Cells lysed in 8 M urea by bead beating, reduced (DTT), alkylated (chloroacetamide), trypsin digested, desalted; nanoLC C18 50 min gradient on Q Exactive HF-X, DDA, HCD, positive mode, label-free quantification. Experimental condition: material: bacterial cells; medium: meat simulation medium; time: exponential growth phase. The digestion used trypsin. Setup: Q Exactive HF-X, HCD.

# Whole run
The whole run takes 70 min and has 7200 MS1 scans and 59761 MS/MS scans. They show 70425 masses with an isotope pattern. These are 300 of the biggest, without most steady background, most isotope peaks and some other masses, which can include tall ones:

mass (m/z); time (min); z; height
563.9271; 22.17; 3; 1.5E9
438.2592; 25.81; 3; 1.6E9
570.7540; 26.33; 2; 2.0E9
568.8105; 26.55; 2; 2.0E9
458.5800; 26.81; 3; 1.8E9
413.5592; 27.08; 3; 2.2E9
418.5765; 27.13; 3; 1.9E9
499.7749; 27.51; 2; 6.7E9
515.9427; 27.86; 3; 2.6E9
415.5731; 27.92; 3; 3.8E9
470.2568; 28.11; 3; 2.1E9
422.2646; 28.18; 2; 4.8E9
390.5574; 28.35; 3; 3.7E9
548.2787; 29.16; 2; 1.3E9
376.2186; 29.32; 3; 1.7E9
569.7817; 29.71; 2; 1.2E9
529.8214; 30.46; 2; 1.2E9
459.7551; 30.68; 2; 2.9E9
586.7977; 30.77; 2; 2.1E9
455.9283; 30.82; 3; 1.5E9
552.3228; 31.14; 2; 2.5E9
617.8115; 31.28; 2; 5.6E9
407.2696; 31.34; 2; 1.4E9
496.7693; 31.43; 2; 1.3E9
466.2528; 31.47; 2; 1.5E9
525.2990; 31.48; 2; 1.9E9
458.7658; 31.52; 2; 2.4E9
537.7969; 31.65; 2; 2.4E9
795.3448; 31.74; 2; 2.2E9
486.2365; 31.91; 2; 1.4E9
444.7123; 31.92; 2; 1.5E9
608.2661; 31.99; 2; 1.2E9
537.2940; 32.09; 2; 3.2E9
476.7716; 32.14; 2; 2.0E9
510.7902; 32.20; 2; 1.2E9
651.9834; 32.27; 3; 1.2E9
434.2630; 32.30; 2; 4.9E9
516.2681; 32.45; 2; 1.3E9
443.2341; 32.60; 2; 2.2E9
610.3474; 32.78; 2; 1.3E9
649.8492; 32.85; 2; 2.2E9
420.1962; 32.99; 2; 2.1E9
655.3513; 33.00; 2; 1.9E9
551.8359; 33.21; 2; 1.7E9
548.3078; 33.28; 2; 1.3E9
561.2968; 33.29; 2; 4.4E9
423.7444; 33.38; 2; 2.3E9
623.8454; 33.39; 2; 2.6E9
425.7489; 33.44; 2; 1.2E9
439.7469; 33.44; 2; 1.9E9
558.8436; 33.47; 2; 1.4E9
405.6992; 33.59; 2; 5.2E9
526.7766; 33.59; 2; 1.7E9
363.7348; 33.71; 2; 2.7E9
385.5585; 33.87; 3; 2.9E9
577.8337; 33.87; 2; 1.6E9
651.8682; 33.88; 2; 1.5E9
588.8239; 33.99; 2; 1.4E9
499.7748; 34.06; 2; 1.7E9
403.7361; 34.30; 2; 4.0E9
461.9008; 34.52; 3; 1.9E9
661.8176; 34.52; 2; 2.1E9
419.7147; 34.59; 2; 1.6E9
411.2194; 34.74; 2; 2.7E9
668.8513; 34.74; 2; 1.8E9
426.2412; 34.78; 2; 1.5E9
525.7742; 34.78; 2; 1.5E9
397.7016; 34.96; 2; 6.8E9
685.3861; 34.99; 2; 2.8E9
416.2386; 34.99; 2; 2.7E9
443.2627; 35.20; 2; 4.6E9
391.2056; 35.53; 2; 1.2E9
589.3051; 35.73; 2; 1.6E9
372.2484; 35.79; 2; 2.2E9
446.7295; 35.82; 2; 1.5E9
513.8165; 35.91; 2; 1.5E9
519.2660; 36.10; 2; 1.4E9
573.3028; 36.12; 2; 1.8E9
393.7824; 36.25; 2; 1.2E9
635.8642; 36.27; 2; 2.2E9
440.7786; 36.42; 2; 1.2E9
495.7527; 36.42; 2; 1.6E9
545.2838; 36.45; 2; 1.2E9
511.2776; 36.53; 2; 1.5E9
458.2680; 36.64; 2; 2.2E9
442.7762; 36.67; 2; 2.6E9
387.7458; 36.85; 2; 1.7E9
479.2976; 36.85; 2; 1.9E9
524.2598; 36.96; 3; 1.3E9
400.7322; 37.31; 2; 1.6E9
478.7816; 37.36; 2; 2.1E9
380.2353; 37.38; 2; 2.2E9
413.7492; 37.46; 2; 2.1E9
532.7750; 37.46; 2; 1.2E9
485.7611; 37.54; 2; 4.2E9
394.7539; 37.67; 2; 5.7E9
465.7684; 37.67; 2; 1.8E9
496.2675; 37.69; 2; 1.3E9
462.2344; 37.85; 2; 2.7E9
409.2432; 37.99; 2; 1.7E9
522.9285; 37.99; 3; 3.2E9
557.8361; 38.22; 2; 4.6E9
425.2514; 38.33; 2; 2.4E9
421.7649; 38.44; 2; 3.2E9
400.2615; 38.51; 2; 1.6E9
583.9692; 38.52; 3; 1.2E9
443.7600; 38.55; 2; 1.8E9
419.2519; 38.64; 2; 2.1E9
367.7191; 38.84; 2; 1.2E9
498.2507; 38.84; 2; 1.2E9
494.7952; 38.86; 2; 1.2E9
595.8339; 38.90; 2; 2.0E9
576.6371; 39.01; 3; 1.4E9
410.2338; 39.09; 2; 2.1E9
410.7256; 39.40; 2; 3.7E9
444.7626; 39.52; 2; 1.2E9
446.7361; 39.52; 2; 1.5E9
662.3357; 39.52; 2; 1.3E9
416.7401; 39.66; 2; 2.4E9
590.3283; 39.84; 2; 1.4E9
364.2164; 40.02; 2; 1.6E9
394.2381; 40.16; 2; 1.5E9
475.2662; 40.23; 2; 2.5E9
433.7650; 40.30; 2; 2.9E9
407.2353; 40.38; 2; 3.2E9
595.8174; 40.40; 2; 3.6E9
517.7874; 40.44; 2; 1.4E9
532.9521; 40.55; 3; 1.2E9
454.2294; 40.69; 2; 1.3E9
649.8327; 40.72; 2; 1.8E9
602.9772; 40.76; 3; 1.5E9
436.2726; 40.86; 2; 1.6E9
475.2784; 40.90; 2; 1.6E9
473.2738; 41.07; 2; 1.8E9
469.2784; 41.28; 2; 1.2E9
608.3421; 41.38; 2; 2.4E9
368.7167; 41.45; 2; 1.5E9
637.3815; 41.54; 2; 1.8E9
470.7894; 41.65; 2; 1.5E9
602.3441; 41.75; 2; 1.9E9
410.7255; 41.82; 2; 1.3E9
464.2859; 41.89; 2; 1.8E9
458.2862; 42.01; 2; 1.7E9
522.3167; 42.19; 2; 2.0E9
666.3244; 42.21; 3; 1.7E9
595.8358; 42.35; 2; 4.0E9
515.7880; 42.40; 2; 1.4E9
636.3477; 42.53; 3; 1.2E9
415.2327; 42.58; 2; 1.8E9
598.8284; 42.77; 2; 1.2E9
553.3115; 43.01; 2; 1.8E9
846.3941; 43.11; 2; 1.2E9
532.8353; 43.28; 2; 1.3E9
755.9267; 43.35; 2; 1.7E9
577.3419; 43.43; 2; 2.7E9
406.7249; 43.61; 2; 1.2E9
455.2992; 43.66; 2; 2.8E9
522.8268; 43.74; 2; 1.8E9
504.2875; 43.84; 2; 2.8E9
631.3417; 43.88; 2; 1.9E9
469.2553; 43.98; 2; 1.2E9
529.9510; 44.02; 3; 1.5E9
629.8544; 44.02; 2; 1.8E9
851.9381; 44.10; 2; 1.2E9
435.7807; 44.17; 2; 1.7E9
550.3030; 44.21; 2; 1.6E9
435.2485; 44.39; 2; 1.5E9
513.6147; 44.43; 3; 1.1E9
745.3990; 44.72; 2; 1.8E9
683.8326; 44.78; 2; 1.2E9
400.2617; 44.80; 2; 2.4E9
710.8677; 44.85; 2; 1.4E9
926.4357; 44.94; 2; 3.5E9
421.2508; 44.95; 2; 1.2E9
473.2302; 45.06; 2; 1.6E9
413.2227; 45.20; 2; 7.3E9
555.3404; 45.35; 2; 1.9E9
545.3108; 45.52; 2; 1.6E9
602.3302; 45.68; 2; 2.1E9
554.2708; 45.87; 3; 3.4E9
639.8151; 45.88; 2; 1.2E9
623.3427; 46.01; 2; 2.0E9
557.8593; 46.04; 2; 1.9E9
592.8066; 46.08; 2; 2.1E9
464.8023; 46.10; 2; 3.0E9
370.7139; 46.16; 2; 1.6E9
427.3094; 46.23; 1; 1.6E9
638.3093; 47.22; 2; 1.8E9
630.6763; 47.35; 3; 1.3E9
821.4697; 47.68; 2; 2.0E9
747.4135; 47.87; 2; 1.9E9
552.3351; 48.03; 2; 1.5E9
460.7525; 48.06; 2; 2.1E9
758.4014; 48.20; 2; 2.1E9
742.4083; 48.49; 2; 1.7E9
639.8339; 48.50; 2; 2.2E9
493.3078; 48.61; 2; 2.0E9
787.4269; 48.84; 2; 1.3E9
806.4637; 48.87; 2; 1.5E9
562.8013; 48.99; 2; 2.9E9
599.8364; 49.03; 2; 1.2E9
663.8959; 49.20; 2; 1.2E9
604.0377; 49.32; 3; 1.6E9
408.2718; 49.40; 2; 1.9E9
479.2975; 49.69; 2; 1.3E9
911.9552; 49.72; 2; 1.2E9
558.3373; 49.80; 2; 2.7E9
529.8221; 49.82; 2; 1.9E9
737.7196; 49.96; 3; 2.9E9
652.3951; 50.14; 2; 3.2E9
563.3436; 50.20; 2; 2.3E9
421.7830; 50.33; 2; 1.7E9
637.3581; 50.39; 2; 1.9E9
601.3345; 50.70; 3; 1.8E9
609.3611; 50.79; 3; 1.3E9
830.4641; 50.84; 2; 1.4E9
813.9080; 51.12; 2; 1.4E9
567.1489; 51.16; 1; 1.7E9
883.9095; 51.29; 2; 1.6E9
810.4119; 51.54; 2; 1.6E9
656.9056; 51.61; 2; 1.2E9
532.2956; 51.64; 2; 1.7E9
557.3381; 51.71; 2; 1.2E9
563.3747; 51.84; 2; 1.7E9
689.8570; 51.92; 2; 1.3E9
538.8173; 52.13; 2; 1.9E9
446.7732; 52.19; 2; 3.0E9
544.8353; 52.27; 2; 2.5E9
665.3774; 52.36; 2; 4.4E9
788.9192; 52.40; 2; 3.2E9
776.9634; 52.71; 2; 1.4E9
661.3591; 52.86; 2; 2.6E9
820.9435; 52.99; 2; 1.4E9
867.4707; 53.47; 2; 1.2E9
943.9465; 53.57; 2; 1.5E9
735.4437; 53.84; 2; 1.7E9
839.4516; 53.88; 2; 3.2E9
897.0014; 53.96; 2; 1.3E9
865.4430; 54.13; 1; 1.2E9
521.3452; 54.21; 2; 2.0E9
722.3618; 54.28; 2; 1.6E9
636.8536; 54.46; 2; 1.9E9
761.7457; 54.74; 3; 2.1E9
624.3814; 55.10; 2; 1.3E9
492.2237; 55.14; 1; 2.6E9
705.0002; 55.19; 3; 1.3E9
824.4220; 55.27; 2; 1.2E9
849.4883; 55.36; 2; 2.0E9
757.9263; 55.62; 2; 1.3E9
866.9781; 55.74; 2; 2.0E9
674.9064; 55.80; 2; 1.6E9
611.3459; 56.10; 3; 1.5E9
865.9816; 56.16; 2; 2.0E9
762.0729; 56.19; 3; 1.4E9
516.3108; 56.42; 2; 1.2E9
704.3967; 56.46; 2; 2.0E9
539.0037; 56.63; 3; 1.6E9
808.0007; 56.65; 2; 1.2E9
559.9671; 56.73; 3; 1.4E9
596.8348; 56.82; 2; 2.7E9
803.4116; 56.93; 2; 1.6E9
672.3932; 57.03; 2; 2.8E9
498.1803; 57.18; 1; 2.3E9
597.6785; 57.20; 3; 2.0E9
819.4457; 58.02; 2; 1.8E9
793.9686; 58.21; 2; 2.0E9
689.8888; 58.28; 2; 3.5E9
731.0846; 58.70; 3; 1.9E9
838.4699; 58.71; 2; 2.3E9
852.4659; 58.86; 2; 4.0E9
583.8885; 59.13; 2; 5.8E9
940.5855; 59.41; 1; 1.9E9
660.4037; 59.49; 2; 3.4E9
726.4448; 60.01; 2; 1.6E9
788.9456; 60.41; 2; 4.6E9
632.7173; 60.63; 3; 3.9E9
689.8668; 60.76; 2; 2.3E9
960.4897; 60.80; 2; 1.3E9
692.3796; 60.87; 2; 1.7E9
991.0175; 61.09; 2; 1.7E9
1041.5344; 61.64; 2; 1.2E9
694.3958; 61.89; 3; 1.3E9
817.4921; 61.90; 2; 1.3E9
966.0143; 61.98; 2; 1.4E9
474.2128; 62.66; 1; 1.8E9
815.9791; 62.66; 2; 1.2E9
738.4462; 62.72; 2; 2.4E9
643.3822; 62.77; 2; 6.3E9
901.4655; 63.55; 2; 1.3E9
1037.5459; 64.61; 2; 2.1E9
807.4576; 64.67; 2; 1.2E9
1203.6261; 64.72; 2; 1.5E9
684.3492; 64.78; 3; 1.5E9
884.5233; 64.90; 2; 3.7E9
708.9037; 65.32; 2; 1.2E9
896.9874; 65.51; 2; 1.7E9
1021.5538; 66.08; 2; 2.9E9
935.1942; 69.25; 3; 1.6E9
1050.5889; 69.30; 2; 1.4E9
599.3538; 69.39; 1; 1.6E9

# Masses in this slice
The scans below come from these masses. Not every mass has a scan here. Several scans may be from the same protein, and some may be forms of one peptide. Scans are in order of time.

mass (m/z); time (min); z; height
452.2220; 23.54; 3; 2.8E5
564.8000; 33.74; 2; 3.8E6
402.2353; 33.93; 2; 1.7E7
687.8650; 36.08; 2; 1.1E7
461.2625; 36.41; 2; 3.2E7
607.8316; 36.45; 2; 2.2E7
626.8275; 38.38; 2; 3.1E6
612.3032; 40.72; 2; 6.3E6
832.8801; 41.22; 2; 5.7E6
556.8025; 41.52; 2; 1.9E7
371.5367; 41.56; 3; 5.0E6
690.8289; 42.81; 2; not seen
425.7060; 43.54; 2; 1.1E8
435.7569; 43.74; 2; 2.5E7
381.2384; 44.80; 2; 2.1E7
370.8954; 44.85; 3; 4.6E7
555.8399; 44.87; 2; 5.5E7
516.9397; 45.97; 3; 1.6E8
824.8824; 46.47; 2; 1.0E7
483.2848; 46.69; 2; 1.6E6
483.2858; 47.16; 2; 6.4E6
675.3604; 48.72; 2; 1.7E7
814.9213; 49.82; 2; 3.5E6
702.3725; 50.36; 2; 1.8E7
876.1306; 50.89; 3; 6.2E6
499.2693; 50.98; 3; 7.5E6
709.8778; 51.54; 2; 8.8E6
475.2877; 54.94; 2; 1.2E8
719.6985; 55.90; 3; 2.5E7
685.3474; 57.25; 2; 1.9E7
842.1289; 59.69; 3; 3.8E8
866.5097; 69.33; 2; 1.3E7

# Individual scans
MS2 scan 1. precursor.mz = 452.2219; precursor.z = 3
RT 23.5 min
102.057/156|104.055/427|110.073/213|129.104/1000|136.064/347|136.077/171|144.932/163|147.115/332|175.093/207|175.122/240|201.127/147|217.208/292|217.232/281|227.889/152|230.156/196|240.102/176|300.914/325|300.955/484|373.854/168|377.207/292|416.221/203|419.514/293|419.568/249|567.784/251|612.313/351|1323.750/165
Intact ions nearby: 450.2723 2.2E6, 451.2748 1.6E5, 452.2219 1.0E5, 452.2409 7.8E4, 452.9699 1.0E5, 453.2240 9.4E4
Interpretation: unidentified

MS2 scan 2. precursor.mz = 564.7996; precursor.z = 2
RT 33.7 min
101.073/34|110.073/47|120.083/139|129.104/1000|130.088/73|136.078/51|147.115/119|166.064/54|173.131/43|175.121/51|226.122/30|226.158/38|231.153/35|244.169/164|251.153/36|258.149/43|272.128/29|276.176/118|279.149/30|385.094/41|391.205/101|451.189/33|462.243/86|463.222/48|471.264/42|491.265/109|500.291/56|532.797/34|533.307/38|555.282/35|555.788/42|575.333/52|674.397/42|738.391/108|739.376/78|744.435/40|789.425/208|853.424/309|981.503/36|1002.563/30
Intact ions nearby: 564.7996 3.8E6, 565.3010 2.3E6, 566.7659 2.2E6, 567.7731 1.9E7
Interpretation: FKDYIAM[Oxidation]PK
Match probability: 99%
Source protein: GTP pyrophosphokinase (rsh, A0A1D2KV69)
Interpreted peaks:
120.083: imm F
129.104: y1-H2O+
130.088: y1-NH3+
136.078: imm Y
147.115: y1+
226.158: y2-H2O+
244.169: y2+
276.176: b2+
391.205: b3+
462.243: y4+
463.222: internal DYIA
491.265: y8++
532.797: parent-CH4SO++
555.788: parent-H2O++
575.333: y5+
674.397: y6-CH4SO+
738.391: b6+
789.425: y7-CH4SO+
853.424: y7+
981.503: y8+

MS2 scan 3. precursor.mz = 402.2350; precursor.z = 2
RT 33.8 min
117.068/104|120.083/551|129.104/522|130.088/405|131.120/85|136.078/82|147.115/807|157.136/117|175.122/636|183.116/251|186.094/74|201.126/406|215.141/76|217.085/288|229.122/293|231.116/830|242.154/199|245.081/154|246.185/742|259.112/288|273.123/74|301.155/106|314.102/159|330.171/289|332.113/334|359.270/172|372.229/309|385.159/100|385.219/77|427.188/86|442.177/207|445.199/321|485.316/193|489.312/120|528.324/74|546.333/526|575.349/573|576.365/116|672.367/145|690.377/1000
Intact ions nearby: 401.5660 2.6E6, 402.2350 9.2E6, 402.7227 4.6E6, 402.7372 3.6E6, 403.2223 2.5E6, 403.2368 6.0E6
Interpretation: LDSELVK
Match probability: 80%
Source protein: Coproporphyrinogen III oxidase (hemG, A0A1D2L3L6), if the peptide is right
Interpreted peaks:
129.104: y1-H2O+
130.088: y1-NH3+
147.115: y1+
201.126: a2+
217.085: internal SE
229.122: b2+
246.185: y2+
314.102: internal DSE-H2O
330.171: internal SEL
332.113: internal DSE
359.270: y3+
427.188: b4-H2O+
445.199: b4+
575.349: y5+
672.367: y6-H2O+
690.377: y6+

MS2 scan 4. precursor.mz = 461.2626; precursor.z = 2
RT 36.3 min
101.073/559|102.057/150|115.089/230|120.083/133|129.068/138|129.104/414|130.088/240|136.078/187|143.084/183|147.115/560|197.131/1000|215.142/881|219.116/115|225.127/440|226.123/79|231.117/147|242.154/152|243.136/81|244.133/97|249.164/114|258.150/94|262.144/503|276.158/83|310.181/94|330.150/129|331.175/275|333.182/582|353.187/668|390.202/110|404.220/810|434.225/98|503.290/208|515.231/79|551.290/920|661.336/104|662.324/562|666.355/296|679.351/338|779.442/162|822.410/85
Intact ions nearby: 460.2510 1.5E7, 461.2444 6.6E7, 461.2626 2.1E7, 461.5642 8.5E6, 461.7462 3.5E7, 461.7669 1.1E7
Interpretation: AALYLNEK
Match probability: 99%
Source protein: GTP pyrophosphokinase (rsh, A0A1D2KV69)
Interpreted peaks:
102.057: imm E
115.089: a2+
129.104: y1-H2O+
130.088: y1-NH3+
136.078: imm Y
143.084: b2+
147.115: y1+
258.150: y2-H2O+
276.158: y2+
390.202: y3+
503.290: y4+
666.355: y5+
779.442: y6+
Likely co-fragmented peptide: ELQFAADK, charge 2, m/z 461.24; its peaks: b2+ 243.136, y2+ 262.144, y3+ 333.182, y4+ 404.220, y5+ 551.290, y6+ 679.351

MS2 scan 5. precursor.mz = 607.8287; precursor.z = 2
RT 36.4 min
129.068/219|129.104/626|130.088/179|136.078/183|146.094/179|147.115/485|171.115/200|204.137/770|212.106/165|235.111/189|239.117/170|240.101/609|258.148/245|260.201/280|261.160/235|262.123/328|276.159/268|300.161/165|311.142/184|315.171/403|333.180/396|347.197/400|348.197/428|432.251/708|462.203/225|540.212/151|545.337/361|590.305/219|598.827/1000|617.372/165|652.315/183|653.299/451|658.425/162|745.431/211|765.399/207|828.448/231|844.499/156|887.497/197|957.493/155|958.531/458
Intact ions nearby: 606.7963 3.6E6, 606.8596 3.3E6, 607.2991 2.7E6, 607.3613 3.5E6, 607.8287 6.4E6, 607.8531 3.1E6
Interpretation: QQADNLIVEGK
Match probability: 90%
Source protein: GTP pyrophosphokinase (rsh, A0A1D2KV69)
Interpreted peaks:
129.104: y1-H2O+
130.088: y1-NH3+
147.115: y1+
204.137: y2+
239.117: b2-H2O+
240.101: b2-NH3+
311.142: b3-NH3+
315.171: y3-H2O+
333.180: y3+
432.251: y4+
540.212: b5-NH3+
545.337: y5+
598.827: parent-H2O++
652.315: b6-H2O+
653.299: b6-NH3+
658.425: y6+
765.399: b7-H2O+
887.497: y8+
958.531: y9+
Likely co-fragmented peptide: LGEAVQTAALNK, charge 2, m/z 607.85; its peaks: b2+ 171.115, y2+ 261.160, b3+ 300.161, y6+ 617.372, y7+ 745.431, y8+ 844.499

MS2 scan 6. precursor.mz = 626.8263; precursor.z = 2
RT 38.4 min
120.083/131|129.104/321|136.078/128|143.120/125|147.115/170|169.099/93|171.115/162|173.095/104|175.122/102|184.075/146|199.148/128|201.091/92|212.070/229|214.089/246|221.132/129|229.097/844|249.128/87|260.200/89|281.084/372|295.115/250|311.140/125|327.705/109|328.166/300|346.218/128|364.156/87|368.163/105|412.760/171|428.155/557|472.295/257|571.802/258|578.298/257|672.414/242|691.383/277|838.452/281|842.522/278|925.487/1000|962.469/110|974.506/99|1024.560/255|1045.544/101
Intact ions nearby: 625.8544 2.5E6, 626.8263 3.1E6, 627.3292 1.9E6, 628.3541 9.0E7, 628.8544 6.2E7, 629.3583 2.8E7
Interpretation: NNVSFINSTTR
Match probability: 99%
Source protein: Regulatory protein YycH domain-containing protein (CNY62_05435, A0A291KFQ8)
Interpreted peaks:
120.083: imm F
175.122: y1+
212.070: b2-NH3+
229.097: b2+
311.140: b3-NH3+
328.166: b3+
578.298: y5+
691.383: y6+
838.452: y7+
925.487: y8+
1024.560: y9+

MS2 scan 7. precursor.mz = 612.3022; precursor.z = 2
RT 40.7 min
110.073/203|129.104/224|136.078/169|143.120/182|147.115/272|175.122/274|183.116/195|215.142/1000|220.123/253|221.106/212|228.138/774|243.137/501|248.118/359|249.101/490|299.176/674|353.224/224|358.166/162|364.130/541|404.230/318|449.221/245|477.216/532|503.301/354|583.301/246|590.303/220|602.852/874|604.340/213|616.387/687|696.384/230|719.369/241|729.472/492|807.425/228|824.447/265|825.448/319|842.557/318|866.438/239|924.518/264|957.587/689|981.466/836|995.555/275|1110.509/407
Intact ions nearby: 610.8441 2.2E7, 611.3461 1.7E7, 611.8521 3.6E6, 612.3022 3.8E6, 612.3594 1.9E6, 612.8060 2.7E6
Interpretation: IEDFDENTLK
Match probability: 99%
Source protein: Regulatory protein YycH domain-containing protein (CNY62_05435, A0A291KFQ8)
Interpreted peaks:
129.104: y1-H2O+
147.115: y1+
215.142: a2+
243.137: b2+
358.166: b3+
604.340: y5+
719.369: y6+
866.438: y7+
981.466: y8+
1110.509: y9+

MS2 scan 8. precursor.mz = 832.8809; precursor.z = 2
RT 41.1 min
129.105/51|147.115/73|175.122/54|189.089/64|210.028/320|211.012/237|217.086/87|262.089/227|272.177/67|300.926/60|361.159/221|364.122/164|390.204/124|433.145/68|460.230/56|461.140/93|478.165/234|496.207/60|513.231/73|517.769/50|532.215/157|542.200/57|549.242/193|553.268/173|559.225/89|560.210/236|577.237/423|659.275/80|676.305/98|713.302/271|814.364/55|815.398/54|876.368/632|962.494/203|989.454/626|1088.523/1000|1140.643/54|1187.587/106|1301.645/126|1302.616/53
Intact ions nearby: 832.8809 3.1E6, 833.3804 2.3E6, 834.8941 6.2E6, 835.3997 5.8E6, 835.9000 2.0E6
Interpretation: SEM[Oxidation]NVVIYC[Carbamidomethyl]YNEK
Match probability: 99%
Source protein: MarR family transcriptional regulator (CNY62_07660, A0A1D2LNZ8)
Interpreted peaks:
129.105: y1-H2O+
147.115: y1+
189.089: a2+
217.086: b2+
262.089: internal M[Oxidation]N
361.159: internal M[Oxidation]NV
364.122: b3+
390.204: y3+
460.230: internal M[Oxidation]NVV
461.140: b4-NH3+
478.165: b4+
549.242: a5+
553.268: y4+
559.225: b5-H2O+
560.210: b5-NH3+
577.237: b5+
659.275: b6-NH3+
676.305: b6+
713.302: y5+
876.368: y6+
989.454: y7+
1088.523: y8+
1187.587: y9+
1301.645: y10+

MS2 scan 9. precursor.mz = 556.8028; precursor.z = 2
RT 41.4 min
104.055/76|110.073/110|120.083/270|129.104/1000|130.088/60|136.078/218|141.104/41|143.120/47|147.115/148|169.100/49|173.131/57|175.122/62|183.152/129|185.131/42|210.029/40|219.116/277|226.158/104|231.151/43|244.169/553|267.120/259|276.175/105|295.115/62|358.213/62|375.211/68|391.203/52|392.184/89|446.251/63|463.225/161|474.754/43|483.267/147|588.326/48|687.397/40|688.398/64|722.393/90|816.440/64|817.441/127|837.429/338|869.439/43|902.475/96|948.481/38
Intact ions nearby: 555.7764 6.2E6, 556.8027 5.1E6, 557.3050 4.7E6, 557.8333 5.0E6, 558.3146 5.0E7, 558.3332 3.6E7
Against scan 2, this peptide measures about 15.99 Da lighter. Shared peaks include scan 2's b2+, b3+, y1+ and y2+. Shifted by that mass, divided by the ion's charge: scan 2's y4+ to 446.251, y7+ to 837.429, y8++ to 483.267.
Interpretation: FKDYIAMPK
Match probability: 99%
Source protein: GTP pyrophosphokinase (rsh, A0A1D2KV69)
Interpreted peaks:
104.055: imm M
120.083: imm F
129.104: y1-H2O+
130.088: y1-NH3+
136.078: imm Y
147.115: y1+
185.131: internal IA
226.158: y2-H2O+
244.169: y2+
276.175: b2+
375.211: y3+
391.203: b3+
392.184: internal DYI
446.251: y4+
463.225: internal DYIA
474.754: y8-NH3++
483.267: y8++
722.393: y6+
837.429: y7+
869.439: b7+
948.481: b8-H2O+
Likely co-fragmented peptide: YMEVMVNPK, charge 2, m/z 555.78; its peaks: b2+ 295.115, y3+ 358.213, y5+ 588.326, y6+ 687.397, y7+ 816.440

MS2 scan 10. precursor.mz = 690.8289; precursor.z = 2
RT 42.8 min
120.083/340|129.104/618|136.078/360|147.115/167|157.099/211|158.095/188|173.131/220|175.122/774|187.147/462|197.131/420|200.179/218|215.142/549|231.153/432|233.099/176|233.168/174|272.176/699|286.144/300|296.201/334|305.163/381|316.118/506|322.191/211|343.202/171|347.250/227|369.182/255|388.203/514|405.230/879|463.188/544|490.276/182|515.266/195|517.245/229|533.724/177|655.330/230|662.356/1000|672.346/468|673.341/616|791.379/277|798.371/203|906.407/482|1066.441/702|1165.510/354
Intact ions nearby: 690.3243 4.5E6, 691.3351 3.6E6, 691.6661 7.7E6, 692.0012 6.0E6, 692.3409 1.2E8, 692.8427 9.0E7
Interpretation: LTVC[Carbamidomethyl]DEFNEPR selected as M+1
Match probability: 99%
Source protein: PDZ domain-containing protein (CNY62_07095, A0A1D2LB17)
Interpreted peaks:
120.083: imm F
158.095: y1-NH3+
175.122: y1+
187.147: a2+
197.131: b2-H2O+
215.142: b2+
272.176: y2+
296.201: b3-H2O+
515.266: y4+
533.724: y8++
791.379: y6+
906.407: y7+
1066.441: y8+
1165.510: y9+

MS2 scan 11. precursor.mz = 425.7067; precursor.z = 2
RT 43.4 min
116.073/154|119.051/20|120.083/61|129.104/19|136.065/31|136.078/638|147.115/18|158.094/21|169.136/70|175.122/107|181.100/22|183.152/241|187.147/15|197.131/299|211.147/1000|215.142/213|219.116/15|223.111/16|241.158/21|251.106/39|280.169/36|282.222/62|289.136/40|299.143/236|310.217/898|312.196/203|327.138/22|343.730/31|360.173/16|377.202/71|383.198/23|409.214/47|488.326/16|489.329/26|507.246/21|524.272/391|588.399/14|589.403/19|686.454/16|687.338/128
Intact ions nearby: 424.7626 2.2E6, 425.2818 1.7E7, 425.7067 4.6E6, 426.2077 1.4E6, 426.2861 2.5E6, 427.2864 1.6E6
Interpretation: not identified

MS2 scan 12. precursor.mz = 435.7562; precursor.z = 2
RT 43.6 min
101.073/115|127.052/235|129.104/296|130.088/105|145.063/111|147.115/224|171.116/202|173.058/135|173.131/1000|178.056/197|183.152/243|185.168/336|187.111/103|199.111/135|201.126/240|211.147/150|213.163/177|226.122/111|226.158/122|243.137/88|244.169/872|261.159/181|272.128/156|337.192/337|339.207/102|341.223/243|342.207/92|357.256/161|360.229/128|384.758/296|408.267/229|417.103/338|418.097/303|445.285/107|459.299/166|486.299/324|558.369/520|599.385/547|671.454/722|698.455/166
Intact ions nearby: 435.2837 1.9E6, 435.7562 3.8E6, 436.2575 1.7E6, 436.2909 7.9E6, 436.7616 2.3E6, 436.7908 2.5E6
Interpretation: GDVIELPK
Match probability: 99%
Source protein: GTP pyrophosphokinase (rsh, A0A1D2KV69)
Interpreted peaks:
129.104: y1-H2O+
130.088: y1-NH3+
145.063: a2+
147.115: y1+
173.058: b2+
226.158: y2-H2O+
244.169: y2+
272.128: b3+
342.207: internal VIE
357.256: y3+
486.299: y4+
599.385: y5+
698.455: y6+

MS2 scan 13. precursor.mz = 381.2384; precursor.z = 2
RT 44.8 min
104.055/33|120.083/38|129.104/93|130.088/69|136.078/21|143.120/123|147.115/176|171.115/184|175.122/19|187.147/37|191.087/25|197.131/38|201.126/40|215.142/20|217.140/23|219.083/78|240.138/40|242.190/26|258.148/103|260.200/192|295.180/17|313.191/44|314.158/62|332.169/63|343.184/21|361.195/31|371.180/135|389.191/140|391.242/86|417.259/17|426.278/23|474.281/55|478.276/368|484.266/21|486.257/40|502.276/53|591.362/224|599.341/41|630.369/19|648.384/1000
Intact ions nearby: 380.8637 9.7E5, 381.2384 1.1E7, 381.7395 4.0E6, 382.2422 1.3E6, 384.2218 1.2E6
Interpretation: LGISMIK
Match probability: 99%
Source protein: GTP pyrophosphokinase (rsh, A0A1D2KV69)
Interpreted peaks:
104.055: imm M
129.104: y1-H2O+
130.088: y1-NH3+
143.120: a2+
147.115: y1+
171.115: b2+
191.087: internal SM-CO
201.126: internal IS
219.083: internal SM
240.138: internal GIS-H2O
242.190: y2-H2O+
258.148: internal GIS
260.200: y2+
314.158: internal ISM-H2O
332.169: internal ISM
389.191: internal GISM
391.242: y3+
474.281: a5+
478.276: y4+
484.266: b5-H2O+
502.276: b5+
591.362: y5+
630.369: y6-H2O+
648.384: y6+

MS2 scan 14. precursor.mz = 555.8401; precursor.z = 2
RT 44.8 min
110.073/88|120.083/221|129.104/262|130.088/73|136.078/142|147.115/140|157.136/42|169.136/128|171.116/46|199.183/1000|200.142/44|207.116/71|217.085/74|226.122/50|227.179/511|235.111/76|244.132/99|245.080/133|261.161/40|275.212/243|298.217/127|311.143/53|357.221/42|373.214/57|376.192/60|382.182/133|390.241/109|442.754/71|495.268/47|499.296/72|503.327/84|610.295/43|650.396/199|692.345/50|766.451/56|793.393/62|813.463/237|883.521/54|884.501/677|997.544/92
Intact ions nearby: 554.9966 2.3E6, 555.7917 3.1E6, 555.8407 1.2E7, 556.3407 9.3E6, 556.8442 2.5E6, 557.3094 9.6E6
Interpretation: LLAYFIDKK
Match probability: 99%
Source protein: glutaminase (pdxT, A0A1D2L149)
Interpreted peaks:
120.083: imm F
129.104: y1-H2O+
130.088: y1-NH3+
136.078: imm Y
147.115: y1+
199.183: a2+
207.116: internal AY-CO
227.179: b2+
235.111: internal AY
244.132: internal DK
275.212: y2+
298.217: b3+
311.143: internal YF
357.221: internal IDK
373.214: y3-NH3+
376.192: internal FID
382.182: internal AYF
390.241: y3+
442.754: y7++
495.268: internal LAYF
499.296: y8++
503.327: y4+
650.396: y5+
813.463: y6+
884.501: y7+

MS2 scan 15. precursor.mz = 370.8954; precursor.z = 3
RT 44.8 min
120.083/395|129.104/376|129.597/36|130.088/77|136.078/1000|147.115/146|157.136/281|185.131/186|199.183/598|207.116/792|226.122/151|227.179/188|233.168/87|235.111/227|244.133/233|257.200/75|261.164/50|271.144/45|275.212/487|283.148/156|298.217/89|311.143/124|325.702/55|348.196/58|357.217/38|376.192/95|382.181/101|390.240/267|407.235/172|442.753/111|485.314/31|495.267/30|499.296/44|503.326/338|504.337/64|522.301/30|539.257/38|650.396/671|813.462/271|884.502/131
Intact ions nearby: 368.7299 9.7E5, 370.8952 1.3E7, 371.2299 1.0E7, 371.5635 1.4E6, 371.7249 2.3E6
Same neutral mass as scan 14, in a different charge state and at about the same time. The peaks in common include that scan's y2+, y3+, y4+, y5+, y6+, y7+, y7++ and y8++.
Interpretation: LLAYFIDKK
Match probability: 99%
Source protein: glutaminase (pdxT, A0A1D2L149)
Interpreted peaks:
120.083: imm F
129.104: y1-H2O+
129.597: y2-NH3++
130.088: y1-NH3+
136.078: imm Y
147.115: y1+
157.136: internal LA-CO
185.131: internal LA
199.183: a2+
207.116: internal AY-CO
227.179: b2+
233.168: internal FI-CO
235.111: internal AY
244.133: internal DK
257.200: y2-H2O+
261.164: internal FI
275.212: y2+
283.148: internal YF-CO
298.217: b3+
311.143: internal YF
325.702: y5++
348.196: internal LAY
357.217: internal IDK
376.192: internal FID
382.181: internal AYF
390.240: y3+
407.235: y6++
442.753: y7++
485.314: y4-H2O+
495.267: internal LAYF
499.296: y8++
503.326: y4+
539.257: internal YFID
650.396: y5+
813.462: y6+
884.502: y7+

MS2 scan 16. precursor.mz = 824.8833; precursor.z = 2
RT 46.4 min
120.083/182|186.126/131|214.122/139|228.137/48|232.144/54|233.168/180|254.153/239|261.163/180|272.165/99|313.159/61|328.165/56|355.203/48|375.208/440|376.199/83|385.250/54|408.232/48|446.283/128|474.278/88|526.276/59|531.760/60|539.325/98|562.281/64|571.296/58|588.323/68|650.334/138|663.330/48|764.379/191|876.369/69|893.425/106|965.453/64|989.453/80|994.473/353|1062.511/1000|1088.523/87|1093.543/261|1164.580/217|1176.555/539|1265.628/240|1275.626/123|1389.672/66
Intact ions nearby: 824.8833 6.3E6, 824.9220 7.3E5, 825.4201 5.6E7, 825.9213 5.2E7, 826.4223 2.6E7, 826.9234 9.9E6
Against scan 8, this peptide measures about 16.00 Da lighter. Shared peaks include that scan's y6+, y7+ and y8+.
Interpretation: SEMNVVIYC[Carbamidomethyl]YNEK
Match probability: 90%
Source protein: MarR family transcriptional regulator (CNY62_07660, A0A1D2LNZ8)
Interpreted peaks:
876.369: y6+
989.453: y7+
1088.523: y8+

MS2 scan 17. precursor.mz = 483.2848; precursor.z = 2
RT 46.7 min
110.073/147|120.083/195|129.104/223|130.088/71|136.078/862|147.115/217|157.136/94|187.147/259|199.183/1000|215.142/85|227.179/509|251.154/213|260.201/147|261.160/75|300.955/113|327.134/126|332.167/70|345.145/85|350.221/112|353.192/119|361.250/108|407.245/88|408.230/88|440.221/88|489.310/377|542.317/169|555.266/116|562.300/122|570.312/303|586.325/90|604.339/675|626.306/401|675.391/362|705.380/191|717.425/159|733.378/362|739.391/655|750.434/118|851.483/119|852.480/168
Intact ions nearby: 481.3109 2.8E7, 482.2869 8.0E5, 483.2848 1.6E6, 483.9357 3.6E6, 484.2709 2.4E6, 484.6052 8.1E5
Interpretation: LLIAM[Oxidation]FNK
Match probability: 99%
Source protein: MarR family transcriptional regulator (CNY62_07660, A0A1D2LNZ8)
Interpreted peaks:
120.083: imm F
129.104: y1-H2O+
130.088: y1-NH3+
147.115: y1+
199.183: a2+
227.179: b2+
261.160: y2+
332.167: internal IAM[Oxidation]
408.230: y3+
555.266: y4+
626.306: y5+
675.391: y6-CH4SO+
739.391: y6+
852.480: y7+

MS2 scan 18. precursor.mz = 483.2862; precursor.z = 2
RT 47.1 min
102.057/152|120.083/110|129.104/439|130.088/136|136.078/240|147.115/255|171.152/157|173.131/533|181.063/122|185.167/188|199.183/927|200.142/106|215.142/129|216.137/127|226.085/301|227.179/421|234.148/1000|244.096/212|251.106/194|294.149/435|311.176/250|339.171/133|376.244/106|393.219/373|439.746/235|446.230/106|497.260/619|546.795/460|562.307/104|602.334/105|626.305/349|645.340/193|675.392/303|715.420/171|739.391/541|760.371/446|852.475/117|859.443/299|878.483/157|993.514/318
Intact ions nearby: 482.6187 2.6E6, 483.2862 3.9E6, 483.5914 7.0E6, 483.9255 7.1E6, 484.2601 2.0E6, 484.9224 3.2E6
The same precursor as scan 17 and at about the same time. Recurring here: scan 17's b2+, y1+, y5+, y6+ and y7+.
Interpretation: LLIAM[Oxidation]FNK
Match probability: 99%
Source protein: MarR family transcriptional regulator (CNY62_07660, A0A1D2LNZ8)
Interpreted peaks:
120.083: imm F
129.104: y1-H2O+
130.088: y1-NH3+
147.115: y1+
199.183: a2+
227.179: b2+
562.307: y5-CH4SO+
626.305: y5+
675.392: y6-CH4SO+
739.391: y6+
852.475: y7+
Likely co-fragmented peptide: ENIVDYLRPDSK, charge 3, m/z 483.59; its peaks: y2+ 234.148, b2+ 244.096, y4+ 446.230, y5+ 602.334, y6+ 715.420, y7+ 878.483, y8+ 993.514

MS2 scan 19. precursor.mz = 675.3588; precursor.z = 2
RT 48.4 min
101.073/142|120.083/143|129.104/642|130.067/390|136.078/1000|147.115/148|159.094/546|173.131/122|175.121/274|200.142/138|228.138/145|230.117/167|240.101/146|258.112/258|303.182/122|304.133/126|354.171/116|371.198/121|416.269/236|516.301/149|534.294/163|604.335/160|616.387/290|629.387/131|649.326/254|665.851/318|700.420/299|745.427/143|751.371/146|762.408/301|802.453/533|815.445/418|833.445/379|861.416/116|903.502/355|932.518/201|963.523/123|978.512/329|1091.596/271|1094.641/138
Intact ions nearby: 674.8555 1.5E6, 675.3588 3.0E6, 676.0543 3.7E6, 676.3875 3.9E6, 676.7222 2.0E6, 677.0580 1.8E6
Interpretation: QELYDALNINR selected as M+1
Match probability: 99%
Source protein: PDZ domain-containing protein (CNY62_07095, A0A1D2LB17)
Interpreted peaks:
101.073: a1+
136.078: imm Y
175.121: y1+
230.117: a2+
240.101: b2-H2O+
258.112: b2+
354.171: b3-NH3+
371.198: b3+
516.301: y4+
629.387: y5+
665.851: parent-H2O++
700.420: y6+
815.445: y7+
978.512: y8+
1091.596: y9+

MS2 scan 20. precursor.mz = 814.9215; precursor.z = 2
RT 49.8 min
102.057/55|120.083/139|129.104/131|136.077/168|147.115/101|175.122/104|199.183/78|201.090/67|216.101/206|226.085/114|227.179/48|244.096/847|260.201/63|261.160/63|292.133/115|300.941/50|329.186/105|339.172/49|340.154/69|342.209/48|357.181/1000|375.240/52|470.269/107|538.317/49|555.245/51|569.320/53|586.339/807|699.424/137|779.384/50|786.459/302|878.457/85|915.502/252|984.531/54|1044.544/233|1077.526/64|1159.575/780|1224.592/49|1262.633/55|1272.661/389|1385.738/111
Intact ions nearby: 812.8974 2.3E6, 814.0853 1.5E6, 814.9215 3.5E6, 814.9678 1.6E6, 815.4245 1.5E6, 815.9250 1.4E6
Interpretation: NELIDEESLPNSLR
Match probability: 99%
Source protein: Regulatory protein YycH domain-containing protein (CNY62_05435, A0A291KFQ8)
Interpreted peaks:
102.057: imm E
175.122: y1+
199.183: internal LI-CO
216.101: a2+
226.085: b2-H2O+
227.179: internal LI
244.096: b2+
329.186: a3+
339.172: b3-H2O+
340.154: b3-NH3+
342.209: internal LID
357.181: b3+
375.240: y3+
470.269: b4+
586.339: y5+
699.424: y6+
786.459: y7+
915.502: y8+
1044.544: y9+
1159.575: y10+
1272.661: y11+
1385.738: y12+

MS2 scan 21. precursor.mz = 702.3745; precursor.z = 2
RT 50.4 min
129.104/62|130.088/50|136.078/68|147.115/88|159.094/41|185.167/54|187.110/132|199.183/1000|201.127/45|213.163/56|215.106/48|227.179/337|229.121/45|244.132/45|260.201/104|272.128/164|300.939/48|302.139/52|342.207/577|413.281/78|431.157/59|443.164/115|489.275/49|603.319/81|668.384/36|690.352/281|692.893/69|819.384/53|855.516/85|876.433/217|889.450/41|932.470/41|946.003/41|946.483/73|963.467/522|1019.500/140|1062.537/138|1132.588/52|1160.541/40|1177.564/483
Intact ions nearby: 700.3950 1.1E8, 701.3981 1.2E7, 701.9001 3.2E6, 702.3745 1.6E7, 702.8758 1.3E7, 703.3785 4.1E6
Interpretation: LIDVSWSNNDLK
Match probability: 99%
Source protein: GTP pyrophosphokinase (rsh, A0A1D2KV69)
Interpreted peaks:
129.104: y1-H2O+
130.088: y1-NH3+
147.115: y1+
159.094: imm W
187.110: internal VS
199.183: a2+
201.127: internal ID-CO
215.106: internal DV
227.179: b2+
229.121: internal ID
260.201: y2+
302.139: internal DVS
342.207: b3+
431.157: internal SNND
489.275: y4+
603.319: y5+
690.352: y6+
876.433: y7+
963.467: y8+
1062.537: y9+
1160.541: y10-NH3+
1177.564: y10+

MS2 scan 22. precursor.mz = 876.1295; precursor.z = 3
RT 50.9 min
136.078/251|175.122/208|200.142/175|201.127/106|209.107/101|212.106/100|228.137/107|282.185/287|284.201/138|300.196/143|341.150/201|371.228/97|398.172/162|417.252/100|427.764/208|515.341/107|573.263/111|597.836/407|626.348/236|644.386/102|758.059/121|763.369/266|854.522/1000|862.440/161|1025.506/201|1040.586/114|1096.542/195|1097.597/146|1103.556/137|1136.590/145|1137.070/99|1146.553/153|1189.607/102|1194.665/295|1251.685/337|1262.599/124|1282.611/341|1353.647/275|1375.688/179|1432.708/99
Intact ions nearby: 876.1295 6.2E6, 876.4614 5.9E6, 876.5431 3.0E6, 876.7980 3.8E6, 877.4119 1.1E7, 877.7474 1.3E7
Interpretation: ANM[Oxidation]YQSLHTTVIGPGGEPLEVQIR
Match probability: 90%
Source protein: GTP pyrophosphokinase (rsh, A0A1D2KV69)
Interpreted peaks:
136.078: imm Y
175.122: y1+
200.142: internal VQ-CO
212.106: internal GPG
228.137: internal VQ
341.150: internal PGGE
427.764: y7++
515.341: y4+
573.263: b10-H2O++
597.836: y11++
626.348: y12++
644.386: y5+
854.522: y7+
1040.586: y9+
1194.665: y11+
1251.685: y12+
1262.599: b11+
1375.688: b12+
1432.708: b13+
Likely co-fragmented peptide: VTVVAGEAYVGEDSSIR, charge 2, m/z 876.46; its peaks: b2+ 201.127, b3+ 300.196, y7+ 763.369, y8+ 862.440, y9+ 1025.506, y10+ 1096.542, y12+ 1282.611, y13+ 1353.647

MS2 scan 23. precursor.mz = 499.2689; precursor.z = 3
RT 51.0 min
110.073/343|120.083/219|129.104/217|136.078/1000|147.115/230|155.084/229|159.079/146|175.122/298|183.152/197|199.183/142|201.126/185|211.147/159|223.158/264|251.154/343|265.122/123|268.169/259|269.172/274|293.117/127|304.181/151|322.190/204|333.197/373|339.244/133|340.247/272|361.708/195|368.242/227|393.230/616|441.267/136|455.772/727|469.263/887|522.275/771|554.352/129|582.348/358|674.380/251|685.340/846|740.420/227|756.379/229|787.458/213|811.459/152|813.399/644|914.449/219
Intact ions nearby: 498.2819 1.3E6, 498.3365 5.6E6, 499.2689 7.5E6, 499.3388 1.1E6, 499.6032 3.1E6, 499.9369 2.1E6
Interpretation: HIAFITGAYEFAR
Match probability: 99%
Source protein: GTP pyrophosphokinase (rsh, A0A1D2KV69)
Interpreted peaks:
110.073: imm H
120.083: imm F
136.078: imm Y
159.079: internal TG
175.122: y1+
223.158: a2+
251.154: b2+
265.122: internal YE-CO
293.117: internal YE
304.181: b3-H2O+
322.190: b3+
333.197: b6-H2O++
361.708: b7-H2O++
393.230: y3+
441.267: a4+
469.263: b4+
522.275: y4+
554.352: a5+
582.348: b5+
685.340: y5+
740.420: b7+
756.379: y6+
811.459: b8+
813.399: y7+
914.449: y8+

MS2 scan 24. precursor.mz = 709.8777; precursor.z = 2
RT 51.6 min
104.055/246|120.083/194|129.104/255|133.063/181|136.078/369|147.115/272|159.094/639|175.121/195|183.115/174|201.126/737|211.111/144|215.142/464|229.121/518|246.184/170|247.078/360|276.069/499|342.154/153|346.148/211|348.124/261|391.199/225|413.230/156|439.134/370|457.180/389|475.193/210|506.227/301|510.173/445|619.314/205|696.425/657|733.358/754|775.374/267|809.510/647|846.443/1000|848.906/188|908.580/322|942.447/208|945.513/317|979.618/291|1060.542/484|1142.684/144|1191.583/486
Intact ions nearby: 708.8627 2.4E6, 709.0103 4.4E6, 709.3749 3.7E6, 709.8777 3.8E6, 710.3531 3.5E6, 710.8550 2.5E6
Interpretation: DC[Carbamidomethyl]YAVLGIIHTR selected as M+1
Match probability: 99%
Source protein: GTP pyrophosphokinase (rsh, A0A1D2KV69)
Interpreted peaks:
136.078: imm Y
175.121: y1+
276.069: b2+
413.230: y3+
439.134: b3+
510.173: b4+
696.425: y6+
809.510: y7+
908.580: y8+
979.618: y9+
1142.684: y10+

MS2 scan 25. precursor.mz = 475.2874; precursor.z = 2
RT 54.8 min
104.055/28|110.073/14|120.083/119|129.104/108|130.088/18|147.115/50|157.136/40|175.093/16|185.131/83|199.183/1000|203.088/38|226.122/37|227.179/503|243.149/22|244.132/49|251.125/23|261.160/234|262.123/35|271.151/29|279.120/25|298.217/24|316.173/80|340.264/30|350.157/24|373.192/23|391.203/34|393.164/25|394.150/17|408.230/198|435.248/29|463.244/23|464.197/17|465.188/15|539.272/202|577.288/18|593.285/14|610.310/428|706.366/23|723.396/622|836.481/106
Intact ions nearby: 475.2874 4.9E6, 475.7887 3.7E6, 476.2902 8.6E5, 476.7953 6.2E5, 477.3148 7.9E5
Compared with scan 17, this peptide measures about 15.99 Da lighter. Shared peaks include that scan's b2+, y1+, y2+ and y3+. Moved by the same mass: that scan's y4+ to 539.272, y5+ to 610.310, y6+ to 723.396, y7+ to 836.481.
Interpretation: LLIAMFNK
Match probability: 99%
Source protein: MarR family transcriptional regulator (CNY62_07660, A0A1D2LNZ8)
Interpreted peaks:
104.055: imm M
120.083: imm F
129.104: y1-H2O+
130.088: y1-NH3+
147.115: y1+
157.136: internal IA-CO
175.093: internal AM-CO
185.131: internal IA
199.183: a2+
203.088: internal AM
227.179: b2+
243.149: y2-H2O+
244.132: y2-NH3+
251.125: internal MF-CO
261.160: y2+
262.123: internal FN
279.120: internal MF
298.217: internal LIA
316.173: internal IAM
340.264: b3+
350.157: internal AMF
391.203: y3-NH3+
393.164: internal MFN
408.230: y3+
463.244: internal IAMF
539.272: y4+
593.285: y5-NH3+
610.310: y5+
706.366: y6-NH3+
723.396: y6+
836.481: y7+

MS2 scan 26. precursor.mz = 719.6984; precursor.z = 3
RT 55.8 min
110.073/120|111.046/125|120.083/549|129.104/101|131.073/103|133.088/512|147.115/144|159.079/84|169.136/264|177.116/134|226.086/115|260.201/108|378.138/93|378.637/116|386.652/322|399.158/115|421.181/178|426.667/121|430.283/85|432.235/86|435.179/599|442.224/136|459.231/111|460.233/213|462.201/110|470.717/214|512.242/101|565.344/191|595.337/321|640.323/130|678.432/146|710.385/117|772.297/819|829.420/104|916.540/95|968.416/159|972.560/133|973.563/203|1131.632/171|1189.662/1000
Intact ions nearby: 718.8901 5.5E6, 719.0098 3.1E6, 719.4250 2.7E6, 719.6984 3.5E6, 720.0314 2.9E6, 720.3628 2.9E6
Interpretation: LSHC[Carbamidomethyl]C[Carbamidomethyl]NPVPGDEIIGFITK
Match probability: 90%
Source protein: GTP pyrophosphokinase (rsh, A0A1D2KV69)
Interpreted peaks:
110.073: imm H
120.083: imm F
129.104: y1-H2O+
147.115: y1+
378.138: b6-NH3++
386.652: b6++
399.158: internal PGDE
426.667: b7-NH3++
435.179: b7++
512.242: internal PGDEI
565.344: y5+
595.337: y11++
678.432: y6+
772.297: b6+
968.416: b8+
1189.662: y11+

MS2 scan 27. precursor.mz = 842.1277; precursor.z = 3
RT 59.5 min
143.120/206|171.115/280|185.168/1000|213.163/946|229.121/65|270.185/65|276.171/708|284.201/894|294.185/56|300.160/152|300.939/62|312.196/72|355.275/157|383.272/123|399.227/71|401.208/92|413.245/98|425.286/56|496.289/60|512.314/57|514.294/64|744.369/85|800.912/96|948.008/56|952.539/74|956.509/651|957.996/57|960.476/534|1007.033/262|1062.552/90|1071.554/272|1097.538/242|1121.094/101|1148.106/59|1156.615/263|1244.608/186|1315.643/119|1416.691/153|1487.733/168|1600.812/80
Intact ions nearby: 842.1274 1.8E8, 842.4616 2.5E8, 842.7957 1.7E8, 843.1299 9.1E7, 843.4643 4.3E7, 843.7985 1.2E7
Interpretation: IVAVETPTLLATAFHPELTEDTR
Match probability: 99%
Source protein: glutaminase (pdxT, A0A1D2L149)
Interpreted peaks:
143.120: internal VA-CO
171.115: internal VA
185.168: a2+
213.163: b2+
229.121: internal VE
270.185: internal VAV
276.171: y2+
284.201: b3+
294.185: internal PTL-H2O
300.160: internal AVE
312.196: internal PTL
355.275: a4+
383.272: b4+
399.227: internal VAVE
401.208: internal AVET
413.245: internal TPTL
512.314: b5+
744.369: y13++
800.912: y14++
952.539: b18++
956.509: y17++
960.476: y8+
1007.033: y18++
1062.552: y19-H2O++
1071.554: y19++
1097.538: y9+
1121.094: y20++
1156.615: y21++
1244.608: y10+
1315.643: y11+
1416.691: y12+
1487.733: y13+
1600.812: y14+

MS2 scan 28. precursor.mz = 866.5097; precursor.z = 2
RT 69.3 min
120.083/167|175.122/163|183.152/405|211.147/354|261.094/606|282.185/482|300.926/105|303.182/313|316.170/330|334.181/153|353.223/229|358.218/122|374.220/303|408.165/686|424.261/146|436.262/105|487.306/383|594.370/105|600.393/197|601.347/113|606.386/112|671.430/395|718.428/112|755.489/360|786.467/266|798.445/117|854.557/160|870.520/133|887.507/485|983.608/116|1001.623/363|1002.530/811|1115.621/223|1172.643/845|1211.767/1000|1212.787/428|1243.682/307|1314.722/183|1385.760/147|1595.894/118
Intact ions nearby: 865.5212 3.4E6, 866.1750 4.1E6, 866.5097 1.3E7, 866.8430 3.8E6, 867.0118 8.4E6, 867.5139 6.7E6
Interpretation: MEFLPLFVPLVIGTR
Match probability: 99%
Source protein: PDZ domain-containing protein (CNY62_07095, A0A1D2LB17)
Interpreted peaks:
120.083: imm F
175.122: y1+
261.094: b2+
358.218: internal FLP
408.165: b3+
606.386: y11++
755.489: y7+
854.557: y8+
1001.623: y9+
1211.767: y11+

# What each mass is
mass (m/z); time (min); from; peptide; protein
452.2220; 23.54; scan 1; unlabelled; -
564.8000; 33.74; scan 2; FKDYIAM[Oxidation]PK; rsh
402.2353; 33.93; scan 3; LDSELVK (uncertain); hemG, if the peptide is right
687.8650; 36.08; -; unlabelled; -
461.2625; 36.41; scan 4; AALYLNEK; rsh
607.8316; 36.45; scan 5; QQADNLIVEGK; rsh
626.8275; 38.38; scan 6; NNVSFINSTTR; Regulatory protein YycH domain-containing protein (A0A291KFQ8)
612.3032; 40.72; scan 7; IEDFDENTLK; Regulatory protein YycH domain-containing protein (A0A291KFQ8)
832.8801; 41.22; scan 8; SEM[Oxidation]NVVIYC[Carbamidomethyl]YNEK; MarR family transcriptional regulator (A0A1D2LNZ8)
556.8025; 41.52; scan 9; FKDYIAMPK; rsh
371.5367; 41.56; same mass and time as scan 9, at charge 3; FKDYIAMPK; rsh
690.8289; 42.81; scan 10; LTVC[Carbamidomethyl]DEFNEPR selected as M+1; PDZ domain-containing protein (A0A1D2LB17)
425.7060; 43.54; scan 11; unlabelled; -
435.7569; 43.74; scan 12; GDVIELPK; rsh
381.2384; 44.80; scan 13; LGISMIK; rsh
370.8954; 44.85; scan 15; LLAYFIDKK; pdxT
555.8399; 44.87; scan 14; LLAYFIDKK; pdxT
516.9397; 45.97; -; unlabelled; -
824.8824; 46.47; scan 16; SEMNVVIYC[Carbamidomethyl]YNEK; MarR family transcriptional regulator (A0A1D2LNZ8)
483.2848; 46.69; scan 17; LLIAM[Oxidation]FNK; MarR family transcriptional regulator (A0A1D2LNZ8)
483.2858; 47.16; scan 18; LLIAM[Oxidation]FNK; MarR family transcriptional regulator (A0A1D2LNZ8)
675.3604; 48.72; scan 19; QELYDALNINR selected as M+1; PDZ domain-containing protein (A0A1D2LB17)
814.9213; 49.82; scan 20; NELIDEESLPNSLR; Regulatory protein YycH domain-containing protein (A0A291KFQ8)
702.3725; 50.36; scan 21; LIDVSWSNNDLK; rsh
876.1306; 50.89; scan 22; ANM[Oxidation]YQSLHTTVIGPGGEPLEVQIR; rsh
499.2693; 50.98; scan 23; HIAFITGAYEFAR; rsh
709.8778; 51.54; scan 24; DC[Carbamidomethyl]YAVLGIIHTR selected as M+1; rsh
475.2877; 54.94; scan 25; LLIAMFNK; MarR family transcriptional regulator (A0A1D2LNZ8)
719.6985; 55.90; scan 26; LSHC[Carbamidomethyl]C[Carbamidomethyl]NPVPGDEIIGFITK; rsh
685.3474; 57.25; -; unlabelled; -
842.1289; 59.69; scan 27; IVAVETPTLLATAFHPELTEDTR; pdxT
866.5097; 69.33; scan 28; MEFLPLFVPLVIGTR; PDZ domain-containing protein (A0A1D2LB17)

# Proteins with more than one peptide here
- Scans 2, 4, 5, 9, 12, 13, 21, 22, 23, 24 and 26: 10 peptides of GTP pyrophosphokinase (rsh, A0A1D2KV69). These scans cover residues 16-36, 178-184, 277-288, 296-328, 401-408, 562-572, 607-625 and 649-660 of its 742 residues.
- Scans 6, 7 and 20: 3 peptides of Regulatory protein YycH domain-containing protein (CNY62_05435, A0A291KFQ8). These scans cover residues 101-114, 156-166 and 307-316 of its 426 residues.
- Scans 8, 16, 17, 18 and 25: 2 peptides of MarR family transcriptional regulator (CNY62_07660, A0A1D2LNZ8). These scans cover residues 19-31 and 51-58 of its 86 residues.
- Scans 10, 19 and 28: 3 peptides of PDZ domain-containing protein (CNY62_07095, A0A1D2LB17). These scans cover residues 220-234, 344-354 and 359-369 of its 402 residues.
- Scans 14, 15 and 27: 2 peptides of glutaminase (pdxT, A0A1D2L149). These scans cover residues 152-183 of its 189 residues.